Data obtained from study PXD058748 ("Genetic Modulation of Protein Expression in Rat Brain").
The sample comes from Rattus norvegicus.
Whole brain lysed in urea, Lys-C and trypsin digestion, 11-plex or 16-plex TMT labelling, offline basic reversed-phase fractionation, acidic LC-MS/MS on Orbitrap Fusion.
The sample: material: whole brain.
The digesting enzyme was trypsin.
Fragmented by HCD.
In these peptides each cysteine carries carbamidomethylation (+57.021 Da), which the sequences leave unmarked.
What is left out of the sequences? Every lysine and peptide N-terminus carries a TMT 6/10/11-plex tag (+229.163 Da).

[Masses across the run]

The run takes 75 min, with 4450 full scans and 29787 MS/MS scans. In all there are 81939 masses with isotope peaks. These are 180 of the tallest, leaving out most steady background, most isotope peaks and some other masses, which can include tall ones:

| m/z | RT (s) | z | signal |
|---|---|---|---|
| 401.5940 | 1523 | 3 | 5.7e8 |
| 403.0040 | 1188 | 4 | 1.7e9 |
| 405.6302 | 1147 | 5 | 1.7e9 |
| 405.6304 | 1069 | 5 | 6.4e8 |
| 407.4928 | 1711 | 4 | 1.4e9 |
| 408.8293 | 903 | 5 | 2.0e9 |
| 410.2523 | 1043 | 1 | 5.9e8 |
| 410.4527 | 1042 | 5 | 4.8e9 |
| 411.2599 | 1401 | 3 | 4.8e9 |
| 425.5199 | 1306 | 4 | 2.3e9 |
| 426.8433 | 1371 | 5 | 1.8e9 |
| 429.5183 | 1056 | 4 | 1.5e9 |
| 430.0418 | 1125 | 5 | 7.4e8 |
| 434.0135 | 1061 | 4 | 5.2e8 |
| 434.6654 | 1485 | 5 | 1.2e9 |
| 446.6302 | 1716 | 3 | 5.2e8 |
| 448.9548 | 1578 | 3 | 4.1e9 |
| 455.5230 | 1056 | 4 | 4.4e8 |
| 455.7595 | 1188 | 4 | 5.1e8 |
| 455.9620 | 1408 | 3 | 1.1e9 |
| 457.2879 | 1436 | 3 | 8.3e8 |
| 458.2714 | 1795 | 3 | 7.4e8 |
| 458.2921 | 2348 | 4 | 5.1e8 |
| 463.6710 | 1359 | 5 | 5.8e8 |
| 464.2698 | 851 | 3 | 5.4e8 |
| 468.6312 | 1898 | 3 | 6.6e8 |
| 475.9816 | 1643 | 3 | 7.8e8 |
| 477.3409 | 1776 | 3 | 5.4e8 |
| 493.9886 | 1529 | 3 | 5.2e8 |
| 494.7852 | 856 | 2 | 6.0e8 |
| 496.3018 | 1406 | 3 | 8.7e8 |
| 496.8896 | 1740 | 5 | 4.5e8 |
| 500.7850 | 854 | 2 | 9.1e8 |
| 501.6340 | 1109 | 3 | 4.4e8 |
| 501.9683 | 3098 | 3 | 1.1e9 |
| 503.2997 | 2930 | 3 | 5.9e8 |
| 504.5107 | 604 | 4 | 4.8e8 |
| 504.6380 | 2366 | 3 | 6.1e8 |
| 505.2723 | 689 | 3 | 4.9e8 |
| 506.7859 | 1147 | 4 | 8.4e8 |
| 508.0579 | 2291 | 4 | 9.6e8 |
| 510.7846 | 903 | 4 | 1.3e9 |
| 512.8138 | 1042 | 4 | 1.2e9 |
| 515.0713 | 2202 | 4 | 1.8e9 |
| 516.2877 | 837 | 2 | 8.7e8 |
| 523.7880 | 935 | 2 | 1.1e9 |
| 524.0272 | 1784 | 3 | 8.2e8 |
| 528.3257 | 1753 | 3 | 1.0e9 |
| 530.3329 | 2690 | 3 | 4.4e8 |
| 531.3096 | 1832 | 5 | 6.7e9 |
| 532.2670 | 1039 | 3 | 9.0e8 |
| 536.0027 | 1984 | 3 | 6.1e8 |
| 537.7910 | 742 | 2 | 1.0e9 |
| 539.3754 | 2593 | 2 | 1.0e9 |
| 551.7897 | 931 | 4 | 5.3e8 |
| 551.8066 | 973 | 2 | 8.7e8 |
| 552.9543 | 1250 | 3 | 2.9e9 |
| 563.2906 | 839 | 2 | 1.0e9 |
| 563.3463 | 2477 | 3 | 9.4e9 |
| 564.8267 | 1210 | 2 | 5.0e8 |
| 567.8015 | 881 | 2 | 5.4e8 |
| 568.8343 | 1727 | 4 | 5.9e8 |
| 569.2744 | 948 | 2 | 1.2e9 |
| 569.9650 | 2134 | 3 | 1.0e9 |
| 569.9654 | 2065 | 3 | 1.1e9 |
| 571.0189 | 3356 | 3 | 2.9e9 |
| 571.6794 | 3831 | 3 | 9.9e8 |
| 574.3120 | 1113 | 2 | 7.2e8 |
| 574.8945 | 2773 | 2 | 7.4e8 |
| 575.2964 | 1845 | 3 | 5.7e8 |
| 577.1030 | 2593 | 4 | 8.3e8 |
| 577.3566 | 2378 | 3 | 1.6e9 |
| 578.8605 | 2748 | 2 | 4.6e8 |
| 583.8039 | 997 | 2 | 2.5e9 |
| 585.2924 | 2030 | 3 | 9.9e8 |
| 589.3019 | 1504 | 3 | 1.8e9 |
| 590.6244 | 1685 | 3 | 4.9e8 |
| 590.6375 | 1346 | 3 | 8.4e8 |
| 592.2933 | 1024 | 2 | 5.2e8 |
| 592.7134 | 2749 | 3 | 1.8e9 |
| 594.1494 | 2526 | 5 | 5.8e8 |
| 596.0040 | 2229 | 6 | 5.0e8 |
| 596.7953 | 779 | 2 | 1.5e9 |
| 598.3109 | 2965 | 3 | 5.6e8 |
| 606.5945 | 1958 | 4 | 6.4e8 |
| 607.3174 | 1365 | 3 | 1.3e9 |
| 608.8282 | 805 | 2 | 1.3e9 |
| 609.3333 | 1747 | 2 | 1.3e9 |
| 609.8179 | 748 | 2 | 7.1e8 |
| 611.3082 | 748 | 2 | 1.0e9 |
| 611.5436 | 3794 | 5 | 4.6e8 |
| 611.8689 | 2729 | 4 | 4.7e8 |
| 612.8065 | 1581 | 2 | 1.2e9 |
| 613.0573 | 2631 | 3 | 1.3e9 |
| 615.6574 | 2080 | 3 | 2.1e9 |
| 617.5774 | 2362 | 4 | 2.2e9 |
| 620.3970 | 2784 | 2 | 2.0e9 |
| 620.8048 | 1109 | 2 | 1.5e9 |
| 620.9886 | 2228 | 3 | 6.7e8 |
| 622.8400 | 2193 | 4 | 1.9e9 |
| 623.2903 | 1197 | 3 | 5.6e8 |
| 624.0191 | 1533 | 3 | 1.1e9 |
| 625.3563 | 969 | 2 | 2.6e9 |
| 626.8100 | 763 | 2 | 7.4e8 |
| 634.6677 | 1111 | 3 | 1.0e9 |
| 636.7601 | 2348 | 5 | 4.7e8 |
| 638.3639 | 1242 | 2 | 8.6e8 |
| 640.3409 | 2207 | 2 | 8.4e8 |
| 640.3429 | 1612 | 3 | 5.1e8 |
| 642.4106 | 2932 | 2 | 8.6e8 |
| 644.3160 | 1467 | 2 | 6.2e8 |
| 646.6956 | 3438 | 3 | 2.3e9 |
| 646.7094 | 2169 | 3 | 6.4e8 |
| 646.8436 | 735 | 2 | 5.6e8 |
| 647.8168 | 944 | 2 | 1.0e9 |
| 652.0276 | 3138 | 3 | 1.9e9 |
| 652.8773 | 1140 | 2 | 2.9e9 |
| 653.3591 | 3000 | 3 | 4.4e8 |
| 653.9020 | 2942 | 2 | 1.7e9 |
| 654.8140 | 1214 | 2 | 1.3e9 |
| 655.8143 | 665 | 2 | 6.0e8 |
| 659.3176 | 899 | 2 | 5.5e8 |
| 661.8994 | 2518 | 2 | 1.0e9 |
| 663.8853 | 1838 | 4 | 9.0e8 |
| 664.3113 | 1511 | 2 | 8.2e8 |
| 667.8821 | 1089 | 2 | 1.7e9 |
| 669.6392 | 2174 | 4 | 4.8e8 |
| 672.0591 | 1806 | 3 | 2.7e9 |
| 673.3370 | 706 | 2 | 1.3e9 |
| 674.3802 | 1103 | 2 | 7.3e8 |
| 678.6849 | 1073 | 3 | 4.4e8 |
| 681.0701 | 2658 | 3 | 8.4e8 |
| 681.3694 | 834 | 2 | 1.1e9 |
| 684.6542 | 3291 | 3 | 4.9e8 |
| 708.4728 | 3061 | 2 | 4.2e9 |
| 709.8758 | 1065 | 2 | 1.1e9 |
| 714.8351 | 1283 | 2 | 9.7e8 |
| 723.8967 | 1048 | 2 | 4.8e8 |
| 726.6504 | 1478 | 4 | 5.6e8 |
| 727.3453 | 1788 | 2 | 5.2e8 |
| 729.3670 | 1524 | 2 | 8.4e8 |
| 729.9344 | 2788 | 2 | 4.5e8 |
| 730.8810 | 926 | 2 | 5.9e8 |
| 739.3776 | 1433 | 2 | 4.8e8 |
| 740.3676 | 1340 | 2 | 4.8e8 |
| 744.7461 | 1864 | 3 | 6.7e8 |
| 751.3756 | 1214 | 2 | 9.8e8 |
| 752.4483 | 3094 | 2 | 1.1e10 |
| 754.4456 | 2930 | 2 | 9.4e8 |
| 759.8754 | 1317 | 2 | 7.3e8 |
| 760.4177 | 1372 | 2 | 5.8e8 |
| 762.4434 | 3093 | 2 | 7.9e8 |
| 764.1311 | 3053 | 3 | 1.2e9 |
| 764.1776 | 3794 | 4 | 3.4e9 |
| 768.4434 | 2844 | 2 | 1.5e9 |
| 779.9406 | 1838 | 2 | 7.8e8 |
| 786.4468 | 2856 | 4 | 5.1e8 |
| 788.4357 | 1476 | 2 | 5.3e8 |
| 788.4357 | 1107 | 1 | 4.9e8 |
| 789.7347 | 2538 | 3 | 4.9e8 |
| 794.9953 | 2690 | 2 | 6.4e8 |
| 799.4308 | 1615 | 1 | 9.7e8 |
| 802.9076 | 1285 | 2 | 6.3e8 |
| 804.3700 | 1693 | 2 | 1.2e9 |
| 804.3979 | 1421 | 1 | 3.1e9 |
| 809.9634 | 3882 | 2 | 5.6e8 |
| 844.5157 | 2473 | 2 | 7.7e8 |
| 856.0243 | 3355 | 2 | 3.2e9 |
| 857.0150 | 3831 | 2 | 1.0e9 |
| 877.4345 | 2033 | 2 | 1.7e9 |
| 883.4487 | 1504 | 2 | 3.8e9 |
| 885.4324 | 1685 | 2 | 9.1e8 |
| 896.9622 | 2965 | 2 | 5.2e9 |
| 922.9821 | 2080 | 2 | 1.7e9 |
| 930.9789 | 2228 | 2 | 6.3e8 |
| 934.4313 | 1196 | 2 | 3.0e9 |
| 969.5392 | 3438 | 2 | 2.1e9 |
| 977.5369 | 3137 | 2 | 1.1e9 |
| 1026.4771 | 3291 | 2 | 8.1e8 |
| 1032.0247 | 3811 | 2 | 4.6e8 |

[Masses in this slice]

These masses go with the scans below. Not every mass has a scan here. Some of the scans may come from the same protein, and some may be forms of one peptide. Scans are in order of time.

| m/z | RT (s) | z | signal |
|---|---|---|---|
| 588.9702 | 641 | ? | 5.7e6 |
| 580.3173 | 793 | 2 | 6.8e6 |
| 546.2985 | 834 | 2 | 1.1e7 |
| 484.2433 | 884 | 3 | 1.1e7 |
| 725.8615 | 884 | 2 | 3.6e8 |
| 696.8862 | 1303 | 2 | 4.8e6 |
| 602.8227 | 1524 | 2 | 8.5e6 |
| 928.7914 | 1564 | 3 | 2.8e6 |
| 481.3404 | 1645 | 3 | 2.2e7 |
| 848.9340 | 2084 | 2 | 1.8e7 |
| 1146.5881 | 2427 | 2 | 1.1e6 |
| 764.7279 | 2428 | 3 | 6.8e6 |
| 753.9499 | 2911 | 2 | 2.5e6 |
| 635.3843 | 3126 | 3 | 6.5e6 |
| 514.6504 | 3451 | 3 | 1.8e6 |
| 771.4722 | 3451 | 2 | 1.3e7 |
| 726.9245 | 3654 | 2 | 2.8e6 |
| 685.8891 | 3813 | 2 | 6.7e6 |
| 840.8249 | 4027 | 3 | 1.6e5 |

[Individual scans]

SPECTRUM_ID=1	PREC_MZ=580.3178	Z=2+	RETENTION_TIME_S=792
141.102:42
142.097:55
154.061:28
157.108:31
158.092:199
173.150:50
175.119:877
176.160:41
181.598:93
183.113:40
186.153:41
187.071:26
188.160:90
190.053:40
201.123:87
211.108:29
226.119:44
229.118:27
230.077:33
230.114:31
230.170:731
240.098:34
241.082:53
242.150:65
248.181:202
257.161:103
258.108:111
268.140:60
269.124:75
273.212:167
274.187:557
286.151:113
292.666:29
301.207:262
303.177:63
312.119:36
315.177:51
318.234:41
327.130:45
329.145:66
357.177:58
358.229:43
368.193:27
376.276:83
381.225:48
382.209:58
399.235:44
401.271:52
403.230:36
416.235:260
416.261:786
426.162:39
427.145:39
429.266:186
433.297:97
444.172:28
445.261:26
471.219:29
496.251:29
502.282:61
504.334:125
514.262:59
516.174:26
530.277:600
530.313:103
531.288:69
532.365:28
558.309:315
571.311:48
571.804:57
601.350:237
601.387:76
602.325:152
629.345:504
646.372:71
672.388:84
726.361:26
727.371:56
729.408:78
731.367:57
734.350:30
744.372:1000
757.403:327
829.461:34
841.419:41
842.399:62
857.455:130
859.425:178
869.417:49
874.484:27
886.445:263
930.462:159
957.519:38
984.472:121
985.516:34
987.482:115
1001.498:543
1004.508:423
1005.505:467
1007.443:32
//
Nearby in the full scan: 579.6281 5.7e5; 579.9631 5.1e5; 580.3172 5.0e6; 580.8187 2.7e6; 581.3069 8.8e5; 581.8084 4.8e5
Best match: AQEADLQR
Confidence in the match: very strong, 99%
Protein: Zinc finger CCCH-type with G patch domain-containing protein (Zgpat, Q5PPF5)
Fragment assignments: y1-H2O (157.108); y1-NH3 (158.092); y1 (175.119); internal AD (187.071); internal DL-CO (201.123); internal DL (229.118); internal QE-CO (230.114); whole tag (230.170); internal QE-H2O (240.098); internal LQ (242.150); internal QE (258.108); a1 (273.212); y2-NH3 (286.151); b1 (301.207); y2 (303.177); internal QEA (329.145); internal DLQ (357.177); y3-NH3 (399.235); a2 (401.271); y3 (416.261); b2 (429.266); internal QEAD (444.172); y4-NH3 (514.262); a3 (530.313); y4 (531.288); b3 (558.309); precursor-H2O++ (571.311); precursor-NH3++ (571.804); a4 (601.350); y5 (602.325); b4 (629.345); b5-H2O (726.361); y6 (731.367); b5 (744.372); a6 (829.461); y7-H2O (841.419); y7-NH3 (842.399); b6 (857.455); y7 (859.425); a7 (957.519); b7 (985.516)

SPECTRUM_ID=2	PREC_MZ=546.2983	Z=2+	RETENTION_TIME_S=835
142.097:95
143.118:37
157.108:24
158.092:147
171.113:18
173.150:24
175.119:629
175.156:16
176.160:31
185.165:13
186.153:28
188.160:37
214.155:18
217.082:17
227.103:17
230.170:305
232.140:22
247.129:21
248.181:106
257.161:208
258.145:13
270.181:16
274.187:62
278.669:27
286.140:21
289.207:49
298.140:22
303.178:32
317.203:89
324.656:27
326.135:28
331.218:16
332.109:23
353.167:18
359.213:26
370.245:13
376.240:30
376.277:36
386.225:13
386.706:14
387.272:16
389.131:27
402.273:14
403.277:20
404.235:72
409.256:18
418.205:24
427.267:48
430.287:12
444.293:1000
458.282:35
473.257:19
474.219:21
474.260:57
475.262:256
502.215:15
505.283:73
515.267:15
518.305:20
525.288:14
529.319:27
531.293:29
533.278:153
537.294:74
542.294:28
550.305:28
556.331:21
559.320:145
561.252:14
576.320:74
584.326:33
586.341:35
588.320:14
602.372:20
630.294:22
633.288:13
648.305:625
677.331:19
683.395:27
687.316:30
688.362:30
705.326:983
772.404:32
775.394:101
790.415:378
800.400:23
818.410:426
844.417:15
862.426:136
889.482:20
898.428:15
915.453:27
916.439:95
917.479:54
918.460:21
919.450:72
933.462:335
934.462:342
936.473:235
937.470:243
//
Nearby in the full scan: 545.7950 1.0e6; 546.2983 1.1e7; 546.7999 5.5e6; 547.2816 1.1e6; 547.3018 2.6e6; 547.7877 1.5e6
Best match: SSEDGIVR
Confidence in the match: very strong, 99%
Protein: E3 ubiquitin-protein ligase Praja-2 (Pja2, Q63364)
Fragment assignments: internal GI-CO (143.118); y1-H2O (157.108); y1-NH3 (158.092); internal GI (171.113); y1 (175.119); internal SE (217.082); whole tag (230.170); y2-NH3 (257.161); internal GIV (270.181); y2 (274.187); internal DGI (286.140); a1 (289.207); b1 (317.203); internal SED (332.109); y3-NH3 (370.245); a2 (376.240); b2-H2O (386.225); y3 (387.272); internal SEDG (389.131); b2 (404.235); y4-NH3 (427.267); y4 (444.293); a3 (505.283); b3-H2O (515.267); b3 (533.278); precursor-H2O++ (537.294); y5-NH3 (542.294); y5 (559.320); b4-H2O (630.294); b4 (648.305); a5 (677.331); b5-H2O (687.316); y6 (688.362); b5 (705.326); y7 (775.394); a6 (790.415); b6-H2O (800.400); b6 (818.410); a7 (889.482); b7 (917.479)

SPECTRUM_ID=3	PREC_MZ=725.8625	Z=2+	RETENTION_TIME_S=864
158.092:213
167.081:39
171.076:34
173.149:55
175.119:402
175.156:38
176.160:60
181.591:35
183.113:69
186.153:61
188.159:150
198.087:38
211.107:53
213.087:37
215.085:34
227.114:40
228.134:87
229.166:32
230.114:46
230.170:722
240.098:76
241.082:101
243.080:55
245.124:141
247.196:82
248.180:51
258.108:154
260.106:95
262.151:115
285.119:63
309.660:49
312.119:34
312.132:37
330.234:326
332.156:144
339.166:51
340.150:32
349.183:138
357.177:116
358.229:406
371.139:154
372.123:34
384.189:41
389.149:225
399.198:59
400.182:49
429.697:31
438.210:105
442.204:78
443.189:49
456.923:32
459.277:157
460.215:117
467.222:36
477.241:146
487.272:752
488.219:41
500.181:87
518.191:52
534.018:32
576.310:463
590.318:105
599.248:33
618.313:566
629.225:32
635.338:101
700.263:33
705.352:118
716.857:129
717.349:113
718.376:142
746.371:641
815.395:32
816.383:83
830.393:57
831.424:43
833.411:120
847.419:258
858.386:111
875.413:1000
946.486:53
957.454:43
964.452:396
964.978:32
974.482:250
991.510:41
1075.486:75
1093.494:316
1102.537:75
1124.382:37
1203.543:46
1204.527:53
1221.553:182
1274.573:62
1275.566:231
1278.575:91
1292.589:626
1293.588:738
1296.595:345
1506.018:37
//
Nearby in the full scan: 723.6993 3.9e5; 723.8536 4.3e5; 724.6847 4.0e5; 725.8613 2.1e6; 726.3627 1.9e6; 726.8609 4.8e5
Best match: QEMQEVQSSR
Confidence in the match: very strong, 99%
Protein: Heterogeneous nuclear ribonucleoproteins A2/B1 (Hnrnpa2b1, A7VJC2)
Fragment assignments: y1-NH3 (158.092); y1 (175.119); internal VQ (228.134); internal QE-CO (230.114); whole tag (230.170); internal QE-H2O (240.098); y2-NH3 (245.124); internal QE (258.108); internal MQ (260.106); y2 (262.151); a1 (330.234); y3-NH3 (332.156); internal QEV-H2O (339.166); y3 (349.183); internal QEV (357.177); b1 (358.229); internal EMQ-H2O (371.139); internal EMQ (389.149); a2 (459.277); y4-NH3 (460.215); y4 (477.241); b2 (487.272); internal MQEV (488.219); internal EMQE (518.191); y5 (576.310); a3 (590.318); b3 (618.313); y6 (705.352); precursor-H2O++ (716.857); precursor-NH3++ (717.349); a4 (718.376); b4 (746.371); y7-H2O (815.395); y7-NH3 (816.383); y7 (833.411); a5 (847.419); b5-NH3 (858.386); b5 (875.413); a6 (946.486); b6-NH3 (957.454); y8 (964.452); b6 (974.482); y9-H2O (1075.486); y9 (1093.494); b7 (1102.537)

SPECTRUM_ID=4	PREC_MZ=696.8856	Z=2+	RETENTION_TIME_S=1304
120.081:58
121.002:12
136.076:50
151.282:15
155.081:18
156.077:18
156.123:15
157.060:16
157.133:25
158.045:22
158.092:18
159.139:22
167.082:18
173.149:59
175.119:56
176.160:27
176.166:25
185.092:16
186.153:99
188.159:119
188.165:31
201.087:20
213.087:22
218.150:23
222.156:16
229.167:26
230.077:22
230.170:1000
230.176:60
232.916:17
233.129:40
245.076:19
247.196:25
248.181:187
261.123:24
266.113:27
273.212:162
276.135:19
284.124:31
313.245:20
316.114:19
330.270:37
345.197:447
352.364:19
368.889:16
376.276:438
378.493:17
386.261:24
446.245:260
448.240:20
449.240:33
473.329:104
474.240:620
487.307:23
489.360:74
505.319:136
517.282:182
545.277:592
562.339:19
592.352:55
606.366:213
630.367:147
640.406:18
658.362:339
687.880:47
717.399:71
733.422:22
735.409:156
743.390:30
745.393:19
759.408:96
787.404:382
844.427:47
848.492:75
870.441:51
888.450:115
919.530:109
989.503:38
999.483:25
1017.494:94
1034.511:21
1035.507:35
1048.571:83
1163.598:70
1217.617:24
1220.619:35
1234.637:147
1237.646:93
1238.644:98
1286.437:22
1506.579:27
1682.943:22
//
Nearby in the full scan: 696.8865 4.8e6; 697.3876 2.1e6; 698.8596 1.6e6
Best match: DEALETEK
Confidence in the match: very strong, 99%
Protein: a variant or close relative of Alpha-centractin (Actr1a, P85515)
Fragment assignments: internal EA (201.087); whole tag (230.170); b1 (345.197); y1 (376.276); a2 (446.245); b2 (474.240); y2-H2O (487.307); y2 (505.319); a3 (517.282); b3 (545.277); y3 (606.366); a4 (630.367); b4 (658.362); precursor-H2O++ (687.880); y4-H2O (717.399); y4 (735.409); a5 (759.408); b5 (787.404); y5 (848.492); b6-H2O (870.441); b6 (888.450); y6 (919.530); a7 (989.503); b7-H2O (999.483); b7 (1017.494); y7 (1048.571)

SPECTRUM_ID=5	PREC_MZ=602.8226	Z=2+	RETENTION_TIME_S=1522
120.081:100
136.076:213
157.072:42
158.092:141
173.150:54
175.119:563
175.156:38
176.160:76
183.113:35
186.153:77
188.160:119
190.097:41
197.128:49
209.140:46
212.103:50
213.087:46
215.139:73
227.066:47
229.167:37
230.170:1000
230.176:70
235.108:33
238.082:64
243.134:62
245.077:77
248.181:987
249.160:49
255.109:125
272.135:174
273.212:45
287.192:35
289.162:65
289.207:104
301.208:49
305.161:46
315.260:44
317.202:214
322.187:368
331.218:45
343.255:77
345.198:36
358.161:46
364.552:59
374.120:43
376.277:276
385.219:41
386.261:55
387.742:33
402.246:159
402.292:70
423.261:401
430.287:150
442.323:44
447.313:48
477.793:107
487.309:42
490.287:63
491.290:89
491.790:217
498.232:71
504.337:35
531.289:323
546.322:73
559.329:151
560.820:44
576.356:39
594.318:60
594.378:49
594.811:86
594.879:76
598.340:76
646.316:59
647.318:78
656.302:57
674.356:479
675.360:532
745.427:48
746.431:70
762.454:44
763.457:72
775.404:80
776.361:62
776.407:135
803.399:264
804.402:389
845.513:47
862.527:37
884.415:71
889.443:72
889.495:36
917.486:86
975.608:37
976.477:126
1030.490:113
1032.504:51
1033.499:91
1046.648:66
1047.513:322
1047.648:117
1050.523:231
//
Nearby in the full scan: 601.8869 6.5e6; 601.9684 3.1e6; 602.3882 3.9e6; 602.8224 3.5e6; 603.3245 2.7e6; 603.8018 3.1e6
Best match: SIEDELNR
Confidence in the match: strong, 85%
Close rivals: SLEDEINR [very weak, 10%]
Protein: NPC intracellular cholesterol transporter 1 (Npc1, G3V7K5)
Fragment assignments (best match): y1-NH3 (158.092); y1 (175.119); whole tag (230.170); y2-NH3 (272.135); y2 (289.162); a1 (289.207); b1 (317.202); internal IED (358.161); internal EDE (374.120); y3-NH3 (385.219); y3 (402.246); a2 (402.292); b2 (430.287); y4 (531.289); b3 (559.329); y5 (646.316); b4 (674.356); a5 (775.404); b5 (803.399)

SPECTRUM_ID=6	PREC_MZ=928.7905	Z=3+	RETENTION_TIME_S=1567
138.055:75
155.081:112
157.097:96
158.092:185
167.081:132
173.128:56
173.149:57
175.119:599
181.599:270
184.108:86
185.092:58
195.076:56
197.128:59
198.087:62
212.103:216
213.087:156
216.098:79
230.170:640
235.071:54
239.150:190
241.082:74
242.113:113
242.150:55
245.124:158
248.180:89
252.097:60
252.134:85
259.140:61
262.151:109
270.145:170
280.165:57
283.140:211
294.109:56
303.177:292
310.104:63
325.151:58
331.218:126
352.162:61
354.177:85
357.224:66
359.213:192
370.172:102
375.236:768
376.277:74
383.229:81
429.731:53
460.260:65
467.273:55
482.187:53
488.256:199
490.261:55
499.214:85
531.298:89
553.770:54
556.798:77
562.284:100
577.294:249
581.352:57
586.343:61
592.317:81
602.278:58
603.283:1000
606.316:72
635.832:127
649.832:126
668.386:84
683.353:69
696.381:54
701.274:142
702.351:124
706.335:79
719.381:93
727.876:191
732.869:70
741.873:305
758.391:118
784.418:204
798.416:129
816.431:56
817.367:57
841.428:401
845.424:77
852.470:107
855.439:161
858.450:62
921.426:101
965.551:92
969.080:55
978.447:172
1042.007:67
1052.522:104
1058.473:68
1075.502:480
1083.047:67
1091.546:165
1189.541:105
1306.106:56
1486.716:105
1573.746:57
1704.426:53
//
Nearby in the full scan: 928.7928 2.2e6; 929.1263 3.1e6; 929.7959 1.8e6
Best match: EEDVRPNAASPSLNPGSQESDLSR
Confidence in the match: very strong, 99%
Protein: Rho GTPase-activating protein 27 (Arhgap27, Q6TLK4)
Fragment assignments: internal PG (155.081); internal SP-CO (157.097); y1-NH3 (158.092); internal SP-H2O (167.081); y1 (175.119); internal PN-CO (184.108); internal SP (185.092); internal SQ-H2O (198.087); internal PN (212.103); internal SQ (216.098); whole tag (230.170); internal PGS (242.113); y2-NH3 (245.124); y2 (262.151); internal PNA (283.140); a1 (331.218); internal PNAA (354.177); y3-H2O (357.224); b1 (359.213); internal PGSQ (370.172); y3 (375.236); b5++ (429.731); a2 (460.260); internal VRPN (467.273); b2 (488.256); y4 (490.261); internal PGSQE (499.214); b8-NH3++ (562.284); y5 (577.294); b3 (603.283); b9++ (606.316); b10++ (649.832); b4 (702.351); y6 (706.335); b12-H2O++ (732.869); b12++ (741.873); b13++ (798.416); y7-NH3 (817.367); b5-NH3 (841.428); b14++ (855.439); b5 (858.450); y8 (921.426); y9 (978.447); y20++ (1042.007); b7-NH3 (1052.522); y10-NH3 (1058.473); y10 (1075.502); y21++ (1091.546); y11 (1189.541); y14 (1486.716); y15 (1573.746)

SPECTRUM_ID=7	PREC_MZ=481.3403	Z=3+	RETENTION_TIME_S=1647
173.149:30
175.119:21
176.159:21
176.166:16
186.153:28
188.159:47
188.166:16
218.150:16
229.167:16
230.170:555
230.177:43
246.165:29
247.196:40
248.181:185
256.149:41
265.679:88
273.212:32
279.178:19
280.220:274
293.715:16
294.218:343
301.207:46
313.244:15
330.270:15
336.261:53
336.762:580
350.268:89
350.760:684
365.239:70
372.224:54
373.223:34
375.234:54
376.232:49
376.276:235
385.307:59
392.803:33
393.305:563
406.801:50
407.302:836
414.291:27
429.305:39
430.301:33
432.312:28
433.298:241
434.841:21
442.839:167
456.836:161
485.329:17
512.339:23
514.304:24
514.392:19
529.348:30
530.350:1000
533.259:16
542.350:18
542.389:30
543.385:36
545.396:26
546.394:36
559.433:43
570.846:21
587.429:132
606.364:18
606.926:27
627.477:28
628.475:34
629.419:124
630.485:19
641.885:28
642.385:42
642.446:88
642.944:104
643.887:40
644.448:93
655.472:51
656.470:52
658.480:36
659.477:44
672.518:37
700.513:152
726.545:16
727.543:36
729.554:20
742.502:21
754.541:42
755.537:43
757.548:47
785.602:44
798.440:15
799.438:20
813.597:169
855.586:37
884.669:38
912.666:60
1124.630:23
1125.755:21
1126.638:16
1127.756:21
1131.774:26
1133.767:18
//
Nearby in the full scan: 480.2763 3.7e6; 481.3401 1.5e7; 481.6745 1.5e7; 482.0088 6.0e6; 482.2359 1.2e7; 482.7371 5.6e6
Best match: KLLVPGK
Confidence in the match: very strong, 99%
Protein: Vacuolar protein sorting-associated protein 29 (Vps29, B2RZ78)
Fragment assignments: whole tag (230.170); y3++ (265.679); b1++ (294.218); b2++ (350.760); y1 (376.276); b3++ (407.302); y2 (433.298); b4++ (456.836); y3-H2O (512.339); y3 (530.350); a1 (559.433); b1 (587.429); y4 (629.419); a2 (672.518); b2 (700.513); y5 (742.502); a3 (785.602); b3 (813.597); y6 (855.586); a4 (884.669); b4 (912.666)

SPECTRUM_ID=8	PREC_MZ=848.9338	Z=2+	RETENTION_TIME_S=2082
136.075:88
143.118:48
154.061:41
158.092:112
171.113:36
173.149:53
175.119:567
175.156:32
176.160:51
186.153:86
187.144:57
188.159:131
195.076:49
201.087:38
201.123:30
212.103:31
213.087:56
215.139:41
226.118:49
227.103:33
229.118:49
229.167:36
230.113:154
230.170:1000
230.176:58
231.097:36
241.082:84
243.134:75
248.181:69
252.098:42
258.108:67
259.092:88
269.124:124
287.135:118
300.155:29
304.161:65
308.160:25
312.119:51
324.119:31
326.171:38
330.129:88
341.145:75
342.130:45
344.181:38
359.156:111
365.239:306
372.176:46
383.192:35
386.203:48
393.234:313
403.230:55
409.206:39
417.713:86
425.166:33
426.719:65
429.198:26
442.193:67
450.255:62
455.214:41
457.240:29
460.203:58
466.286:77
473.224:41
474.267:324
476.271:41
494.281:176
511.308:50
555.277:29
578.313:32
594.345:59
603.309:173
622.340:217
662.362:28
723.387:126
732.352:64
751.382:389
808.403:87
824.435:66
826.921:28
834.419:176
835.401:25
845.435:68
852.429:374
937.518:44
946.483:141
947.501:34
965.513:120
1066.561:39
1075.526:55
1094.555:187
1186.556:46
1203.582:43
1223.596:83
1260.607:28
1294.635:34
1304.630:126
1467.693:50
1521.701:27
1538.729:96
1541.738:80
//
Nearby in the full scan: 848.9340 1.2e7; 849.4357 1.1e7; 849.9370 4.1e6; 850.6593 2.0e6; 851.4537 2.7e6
Best match: YTQETIEEAVER
Confidence in the match: very strong, 99%
Protein: von Willebrand factor A domain-containing protein 5A (Vwa5a, Q75WE7)
Fragment assignments: imm. Y (136.075); internal AV-CO (143.118); y1-NH3 (158.092); internal AV (171.113); y1 (175.119); internal TI-CO (187.144); internal EA (201.087); internal VE-CO (201.123); internal TQ-H2O (212.103); internal ET-H2O (213.087); internal TI (215.139); internal VE (229.118); internal TQ (230.113); whole tag (230.170); internal ET (231.097); internal EE-H2O (241.082); internal IE (243.134); internal QE (258.108); internal EE (259.092); y2-NH3 (287.135); internal EAV (300.155); y2 (304.161); internal EEA-H2O (312.119); internal ETI-H2O (326.171); internal EEA (330.129); internal TQE-H2O (341.145); internal ETI (344.181); internal TQE (359.156); a1 (365.239); internal IEE (372.176); y3-NH3 (386.203); b1 (393.234); y3 (403.230); internal EEAV (429.198); y4-NH3 (457.240); internal TQET (460.203); a2 (466.286); internal ETIE (473.224); y4 (474.267); b2-H2O (476.271); b2 (494.281); a3 (594.345); y5 (603.309); b3 (622.340); a4 (723.387); y6 (732.352); b4 (751.382); a5 (824.435); b5-H2O (834.419); b5-NH3 (835.401); y7 (845.435); b5 (852.429); a6 (937.518); y8 (946.483); b6-H2O (947.501); b6 (965.513); a7 (1066.561); y9 (1075.526); b7 (1094.555); y10-NH3 (1186.556); y10 (1203.582); b8 (1223.596); b9 (1294.635); y11 (1304.630)

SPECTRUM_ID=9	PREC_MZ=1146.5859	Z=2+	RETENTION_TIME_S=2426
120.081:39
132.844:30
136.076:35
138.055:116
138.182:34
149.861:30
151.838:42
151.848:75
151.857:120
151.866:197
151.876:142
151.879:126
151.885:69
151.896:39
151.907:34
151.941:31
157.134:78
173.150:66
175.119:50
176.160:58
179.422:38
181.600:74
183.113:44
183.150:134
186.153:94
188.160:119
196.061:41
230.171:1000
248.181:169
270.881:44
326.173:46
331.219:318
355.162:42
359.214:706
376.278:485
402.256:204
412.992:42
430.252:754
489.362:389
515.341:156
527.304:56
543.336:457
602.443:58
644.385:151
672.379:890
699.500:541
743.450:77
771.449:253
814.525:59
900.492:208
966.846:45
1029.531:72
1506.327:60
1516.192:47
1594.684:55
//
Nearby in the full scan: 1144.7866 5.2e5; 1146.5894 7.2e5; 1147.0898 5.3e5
Best match: EALEVEECSSDDPIIK
Confidence in the match: very strong, 99%
Protein: E3 ubiquitin-protein ligase Praja-2 (Pja2, Q63364)
Fragment assignments: whole tag (230.171); internal DPI (326.173); a1 (331.219); b1 (359.214); y1 (376.278); a2 (402.256); b2 (430.252); y2 (489.362); a3 (515.341); b3 (543.336); y3 (602.443); a4 (644.385); b4 (672.379); y4 (699.500); a5 (743.450); b5 (771.449); y5 (814.525); b6 (900.492); b7 (1029.531)

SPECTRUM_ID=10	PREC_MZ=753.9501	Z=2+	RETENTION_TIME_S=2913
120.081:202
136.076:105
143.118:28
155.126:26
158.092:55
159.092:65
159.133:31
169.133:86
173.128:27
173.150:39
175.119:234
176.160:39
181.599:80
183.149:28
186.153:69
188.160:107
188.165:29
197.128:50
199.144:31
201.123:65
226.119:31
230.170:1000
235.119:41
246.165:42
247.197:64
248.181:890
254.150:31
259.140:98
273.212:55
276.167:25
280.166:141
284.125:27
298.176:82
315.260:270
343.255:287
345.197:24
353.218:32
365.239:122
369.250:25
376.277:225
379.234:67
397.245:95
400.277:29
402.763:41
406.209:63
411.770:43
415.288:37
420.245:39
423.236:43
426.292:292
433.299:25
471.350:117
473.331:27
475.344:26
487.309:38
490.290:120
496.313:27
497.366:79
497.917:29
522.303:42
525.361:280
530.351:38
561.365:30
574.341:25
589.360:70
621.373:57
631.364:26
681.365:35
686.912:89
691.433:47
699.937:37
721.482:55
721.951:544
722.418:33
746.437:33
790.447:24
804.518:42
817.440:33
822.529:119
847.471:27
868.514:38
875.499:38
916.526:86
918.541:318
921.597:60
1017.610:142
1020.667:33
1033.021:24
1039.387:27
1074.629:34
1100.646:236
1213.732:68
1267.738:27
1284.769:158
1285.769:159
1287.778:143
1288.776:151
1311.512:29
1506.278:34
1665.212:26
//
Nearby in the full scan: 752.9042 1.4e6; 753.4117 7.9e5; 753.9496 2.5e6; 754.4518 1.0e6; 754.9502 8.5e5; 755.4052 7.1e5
Best match: LM(ox)VPVTVVFTR
Confidence in the match: very strong, 99%
Protein: GPI-anchor transamidase component PIGS (Pigs, Q5XI31)
Fragment assignments: imm. F (120.081); y1-NH3 (158.092); y1 (175.119); whole tag (230.170); y2-NH3 (259.140); y2 (276.167); internal PVT-H2O (280.166); internal PVT (298.176); a1 (315.260); b1 (343.255); internal VPVT (397.245); y3-NH3 (406.209); y3 (423.236); b2-CH4SO (426.292); b2 (490.290); internal PVTVV (496.313); y4 (522.303); b3-CH4SO (525.361); a3 (561.365); b3 (589.360); y5 (621.373); b5-CH4SO (721.482); precursor-CH4SO++ (721.951); y6 (722.418); b6-CH4SO (822.529); b6-H2O (868.514); y8 (918.541); b7-CH4SO (921.597); y9 (1017.610); b8-CH4SO (1020.667); y10-CH4SO (1100.646); b9-H2O (1213.732)

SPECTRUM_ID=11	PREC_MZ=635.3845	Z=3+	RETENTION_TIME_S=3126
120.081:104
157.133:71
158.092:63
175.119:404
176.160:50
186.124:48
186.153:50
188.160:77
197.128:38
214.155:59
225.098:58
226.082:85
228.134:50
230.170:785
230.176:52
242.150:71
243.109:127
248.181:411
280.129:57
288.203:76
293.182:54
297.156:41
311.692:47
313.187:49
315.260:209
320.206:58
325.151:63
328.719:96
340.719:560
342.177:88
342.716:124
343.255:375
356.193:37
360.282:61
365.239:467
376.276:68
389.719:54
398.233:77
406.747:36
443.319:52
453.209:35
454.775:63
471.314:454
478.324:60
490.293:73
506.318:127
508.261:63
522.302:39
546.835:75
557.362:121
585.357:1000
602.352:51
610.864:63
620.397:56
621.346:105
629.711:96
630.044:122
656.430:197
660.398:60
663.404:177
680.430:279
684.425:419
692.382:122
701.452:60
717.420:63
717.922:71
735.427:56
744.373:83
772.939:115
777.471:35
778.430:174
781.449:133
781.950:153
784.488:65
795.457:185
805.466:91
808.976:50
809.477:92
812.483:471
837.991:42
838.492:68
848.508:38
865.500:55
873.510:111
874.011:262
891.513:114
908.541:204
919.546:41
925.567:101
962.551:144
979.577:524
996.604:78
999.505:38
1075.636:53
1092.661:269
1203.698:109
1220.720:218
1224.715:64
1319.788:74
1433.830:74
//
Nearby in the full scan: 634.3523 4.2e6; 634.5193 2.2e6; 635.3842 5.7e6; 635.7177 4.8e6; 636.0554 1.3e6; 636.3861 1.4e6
Best match: NIQVQNMKNK
Confidence in the match: very weak, 25%
Close rivals: INQVQNMKNK [very weak, 15%]; other [weak, 60%]
Protein: ATP-binding cassette sub-family C member 2 (Abcc2, Q63120), if the peptide is right
Fragment assignments (best match): whole tag (230.170); internal VQN (342.177); internal QVQ (356.193); y1 (376.276); y5++ (546.835); a3 (557.362); b3 (585.357); y6-NH3++ (602.352); y6++ (610.864); precursor-NH3+++ (629.711); precursor-NH3+++ isotope (630.044); a4 (656.430); y7++ (660.398); b4 (684.425); a5 (784.488); b5-NH3 (795.457); b5 (812.483); y5-NH3 (1075.636); y5 (1092.661); y6-NH3 (1203.698); y6 (1220.720); y7 (1319.788)

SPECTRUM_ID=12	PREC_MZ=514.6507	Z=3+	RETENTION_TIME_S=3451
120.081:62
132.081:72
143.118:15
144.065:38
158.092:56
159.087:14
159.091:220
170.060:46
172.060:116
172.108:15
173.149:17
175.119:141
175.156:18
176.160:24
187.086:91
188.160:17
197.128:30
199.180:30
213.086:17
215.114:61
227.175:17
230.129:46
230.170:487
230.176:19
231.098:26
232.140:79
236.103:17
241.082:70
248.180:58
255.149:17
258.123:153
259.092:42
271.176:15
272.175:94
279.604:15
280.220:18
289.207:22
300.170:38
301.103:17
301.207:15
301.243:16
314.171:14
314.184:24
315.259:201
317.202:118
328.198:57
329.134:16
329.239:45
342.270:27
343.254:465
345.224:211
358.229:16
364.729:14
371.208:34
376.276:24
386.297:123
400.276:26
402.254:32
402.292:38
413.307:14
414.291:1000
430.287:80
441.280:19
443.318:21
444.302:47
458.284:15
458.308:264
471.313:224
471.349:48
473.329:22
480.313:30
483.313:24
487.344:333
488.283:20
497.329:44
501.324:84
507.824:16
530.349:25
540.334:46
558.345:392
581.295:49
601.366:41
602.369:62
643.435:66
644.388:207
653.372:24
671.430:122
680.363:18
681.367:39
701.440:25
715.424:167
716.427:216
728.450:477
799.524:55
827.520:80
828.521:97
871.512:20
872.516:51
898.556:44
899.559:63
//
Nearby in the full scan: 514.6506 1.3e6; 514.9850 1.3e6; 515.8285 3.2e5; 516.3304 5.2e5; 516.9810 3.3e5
Best match: IASGLGVAWIIGR
Confidence in the match: very strong, 99%
Protein: Microsomal glutathione S-transferase 3 (Mgst3, D4ADS4)
Fragment assignments: y1-NH3 (158.092); imm. W (159.091); y1 (175.119); internal II-CO (199.180); y2-NH3 (215.114); internal II (227.175); internal AW-CO (230.129); whole tag (230.170); y2 (232.140); internal AW (258.123); internal WI-CO (272.175); internal WI (300.170); y5-NH3++ (314.184); a1 (315.259); y3-NH3 (328.198); b1 (343.254); y3 (345.224); internal AWI (371.208); a2 (386.297); b2 (414.291); y4-NH3 (441.280); y4 (458.308); a3 (473.329); b3-H2O (483.313); b3 (501.324); a4 (530.349); b4-H2O (540.334); b4 (558.345); a5 (643.435); y5 (644.388); b5 (671.430); y6 (715.424); b6 (728.450); a7 (799.524); b7 (827.520); y8 (871.512); b8 (898.556)

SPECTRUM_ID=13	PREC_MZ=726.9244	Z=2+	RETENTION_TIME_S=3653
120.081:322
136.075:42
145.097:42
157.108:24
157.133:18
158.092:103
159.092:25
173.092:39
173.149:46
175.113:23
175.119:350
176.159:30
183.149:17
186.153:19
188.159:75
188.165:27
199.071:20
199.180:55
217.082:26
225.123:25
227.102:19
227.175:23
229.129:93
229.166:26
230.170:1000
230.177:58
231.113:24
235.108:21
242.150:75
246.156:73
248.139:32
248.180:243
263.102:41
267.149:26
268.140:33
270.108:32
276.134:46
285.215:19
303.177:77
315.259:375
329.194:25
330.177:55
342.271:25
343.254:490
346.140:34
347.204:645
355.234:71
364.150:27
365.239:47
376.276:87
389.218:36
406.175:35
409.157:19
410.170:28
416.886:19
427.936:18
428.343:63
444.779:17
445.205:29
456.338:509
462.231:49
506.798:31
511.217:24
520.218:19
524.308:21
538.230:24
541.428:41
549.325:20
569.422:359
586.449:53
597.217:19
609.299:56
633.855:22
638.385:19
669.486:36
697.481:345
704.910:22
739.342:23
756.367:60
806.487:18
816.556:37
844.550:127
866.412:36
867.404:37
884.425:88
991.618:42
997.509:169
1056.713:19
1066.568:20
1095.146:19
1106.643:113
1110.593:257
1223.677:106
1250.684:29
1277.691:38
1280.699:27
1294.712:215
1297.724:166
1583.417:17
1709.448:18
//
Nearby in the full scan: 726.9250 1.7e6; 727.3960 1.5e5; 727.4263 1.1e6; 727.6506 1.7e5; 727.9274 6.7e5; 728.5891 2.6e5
Best match: ILIQFFDTAR
Confidence in the match: very strong, 99%
Protein: Solute carrier family 35 member B1 (Slc35b1, Q6V7K3)
Fragment assignments: imm. F (120.081); internal TA-CO (145.097); y1-H2O (157.108); y1-NH3 (158.092); internal TA (173.092); y1 (175.119); internal DT-H2O (199.071); internal LI-CO (199.180); internal DT (217.082); internal LI (227.175); y2-NH3 (229.129); whole tag (230.170); internal FD-CO (235.108); internal IQ (242.150); y2 (246.156); internal QF-CO (248.139); internal FD (263.102); internal QF (276.134); a1 (315.259); y3-H2O (329.194); y3-NH3 (330.177); b1 (343.254); internal FDT-H2O (346.140); y3 (347.204); internal LIQ (355.234); internal FDT (364.150); internal IQF (389.218); internal FFD (410.170); a2 (428.343); y4-NH3 (445.205); b2 (456.338); y4 (462.231); internal FFDT (511.217); internal QFFD (538.230); a3 (541.428); b3 (569.422); y5 (609.299); a4 (669.486); b4 (697.481); y6-NH3 (739.342); y6 (756.367); a5 (816.556); b5 (844.550); y7-H2O (866.412); y7-NH3 (867.404); y7 (884.425); b6 (991.618); y8 (997.509); b7 (1106.643); y9 (1110.593)

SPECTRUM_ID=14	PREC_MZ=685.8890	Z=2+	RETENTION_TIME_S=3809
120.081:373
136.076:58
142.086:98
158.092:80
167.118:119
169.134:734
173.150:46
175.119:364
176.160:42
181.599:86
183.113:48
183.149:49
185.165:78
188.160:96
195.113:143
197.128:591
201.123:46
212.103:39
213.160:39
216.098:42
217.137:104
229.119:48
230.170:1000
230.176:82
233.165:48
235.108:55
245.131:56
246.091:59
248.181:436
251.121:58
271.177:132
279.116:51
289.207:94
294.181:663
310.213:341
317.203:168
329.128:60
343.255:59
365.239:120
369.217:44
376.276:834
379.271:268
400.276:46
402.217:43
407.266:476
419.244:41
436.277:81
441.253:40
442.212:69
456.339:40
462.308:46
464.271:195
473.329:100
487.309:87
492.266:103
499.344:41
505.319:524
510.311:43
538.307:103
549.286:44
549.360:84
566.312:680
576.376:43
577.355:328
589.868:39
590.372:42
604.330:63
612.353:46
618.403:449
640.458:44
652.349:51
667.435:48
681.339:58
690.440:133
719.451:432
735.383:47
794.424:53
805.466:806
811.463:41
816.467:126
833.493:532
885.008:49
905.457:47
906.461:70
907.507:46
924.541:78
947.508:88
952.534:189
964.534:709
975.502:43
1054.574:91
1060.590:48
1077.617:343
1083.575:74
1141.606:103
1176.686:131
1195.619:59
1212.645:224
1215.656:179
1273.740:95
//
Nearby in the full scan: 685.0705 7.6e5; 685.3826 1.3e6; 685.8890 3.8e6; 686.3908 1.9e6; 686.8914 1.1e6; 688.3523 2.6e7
Best match: SFLLDFMLR
Confidence in the match: weak, 60%
Close rivals: SFILDFMLR [very weak, 35%]
Protein: Atlastin GTPase 2 (Atl2, A0ABK0L7Q4)
Fragment assignments (best match): imm. F (120.081); y1-NH3 (158.092); y1 (175.119); whole tag (230.170); y2-NH3 (271.177); a1 (289.207); b1 (317.203); y3-NH3 (402.217); y3 (419.244); a2 (436.277); b2 (464.271); y4-NH3 (549.286); a3 (549.360); y4 (566.312); b3 (577.355); y5 (681.339); b4 (690.440); y6 (794.424); b5 (805.466); y7 (907.507); a6 (924.541); b6 (952.534); y8 (1054.574); b7 (1083.575)

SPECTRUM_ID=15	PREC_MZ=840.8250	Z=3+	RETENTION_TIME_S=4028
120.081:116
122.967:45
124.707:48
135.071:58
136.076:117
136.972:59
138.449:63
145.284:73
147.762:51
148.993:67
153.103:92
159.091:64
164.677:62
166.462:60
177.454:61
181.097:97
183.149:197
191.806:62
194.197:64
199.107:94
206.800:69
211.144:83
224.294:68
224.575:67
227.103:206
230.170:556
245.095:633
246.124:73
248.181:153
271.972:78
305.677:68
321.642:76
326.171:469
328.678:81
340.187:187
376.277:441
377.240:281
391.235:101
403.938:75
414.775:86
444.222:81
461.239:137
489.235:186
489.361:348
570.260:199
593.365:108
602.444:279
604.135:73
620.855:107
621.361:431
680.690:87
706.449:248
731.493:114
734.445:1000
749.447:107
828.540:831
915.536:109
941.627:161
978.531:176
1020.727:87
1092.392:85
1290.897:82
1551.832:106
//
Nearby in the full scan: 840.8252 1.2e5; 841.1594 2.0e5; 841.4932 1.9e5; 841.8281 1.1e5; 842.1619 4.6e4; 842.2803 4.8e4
Best match: FPFIPM(ox)PLDYILPELLK
Confidence in the match: very strong, 99%
Protein: Branched-chain alpha-ketoacid dehydrogenase kinase (Bckdk, Q00972)
Fragment assignments: imm. F (120.081); imm. Y (136.076); internal IP-CO (183.149); internal PE-CO (199.107); internal IP (211.144); internal PE (227.103); whole tag (230.170); internal PM(ox) (245.095); internal PLD (326.171); internal LPE (340.187); y1 (376.277); b1 (377.240); y5++ (414.775); internal PLDY (489.235); y2 (489.361); internal PM(ox)PLD (570.260); a3 (593.365); y3 (602.444); b3 (621.361); a4 (706.449); y4 (731.493); b4 (734.445); y5 (828.540); y6 (941.627); b6 (978.531)

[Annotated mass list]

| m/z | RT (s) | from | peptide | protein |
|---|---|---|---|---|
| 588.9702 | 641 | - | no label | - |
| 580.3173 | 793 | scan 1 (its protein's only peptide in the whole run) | AQEADLQR | Zgpat (rests on one peptide) |
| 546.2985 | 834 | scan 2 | SSEDGIVR | Pja2 |
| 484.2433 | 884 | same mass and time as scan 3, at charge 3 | QEMQEVQSSR | Hnrnpa2b1 |
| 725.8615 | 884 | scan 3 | QEMQEVQSSR | Hnrnpa2b1 |
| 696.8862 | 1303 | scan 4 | DEALETEK | a variant or close relative of Actr1a |
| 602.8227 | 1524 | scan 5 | SIEDELNR | Npc1 |
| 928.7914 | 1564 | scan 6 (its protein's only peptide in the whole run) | EEDVRPNAASPSLNPGSQESDLSR | Arhgap27 (rests on one peptide) |
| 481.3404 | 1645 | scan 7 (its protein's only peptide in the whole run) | KLLVPGK | Vps29 (rests on one peptide) |
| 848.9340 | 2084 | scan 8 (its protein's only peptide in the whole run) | YTQETIEEAVER | Vwa5a (rests on one peptide) |
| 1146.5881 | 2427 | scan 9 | EALEVEECSSDDPIIK | Pja2 |
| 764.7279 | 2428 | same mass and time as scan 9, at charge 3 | EALEVEECSSDDPIIK | Pja2 |
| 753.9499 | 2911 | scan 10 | LM(ox)VPVTVVFTR | Pigs |
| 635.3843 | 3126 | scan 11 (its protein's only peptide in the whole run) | NIQVQNMKNK (only a guess) | Abcc2, if the peptide is right (rests on one peptide) |
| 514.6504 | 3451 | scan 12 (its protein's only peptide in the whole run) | IASGLGVAWIIGR | Mgst3 (rests on one peptide) |
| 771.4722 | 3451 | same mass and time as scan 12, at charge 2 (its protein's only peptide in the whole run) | IASGLGVAWIIGR | Mgst3 (rests on one peptide) |
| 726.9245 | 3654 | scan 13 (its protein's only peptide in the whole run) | ILIQFFDTAR | Slc35b1 (rests on one peptide) |
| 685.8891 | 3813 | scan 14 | SFLLDFMLR (I or L uncertain) | Atl2 |
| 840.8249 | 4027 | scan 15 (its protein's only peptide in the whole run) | FPFIPM(ox)PLDYILPELLK | Bckdk (rests on one peptide) |

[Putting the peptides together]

- Scans 2 and 9: 2 peptides of E3 ubiquitin-protein ligase Praja-2 (Pja2, Q63364). These scans cover residues 258-265 and 345-360 of its 707 residues.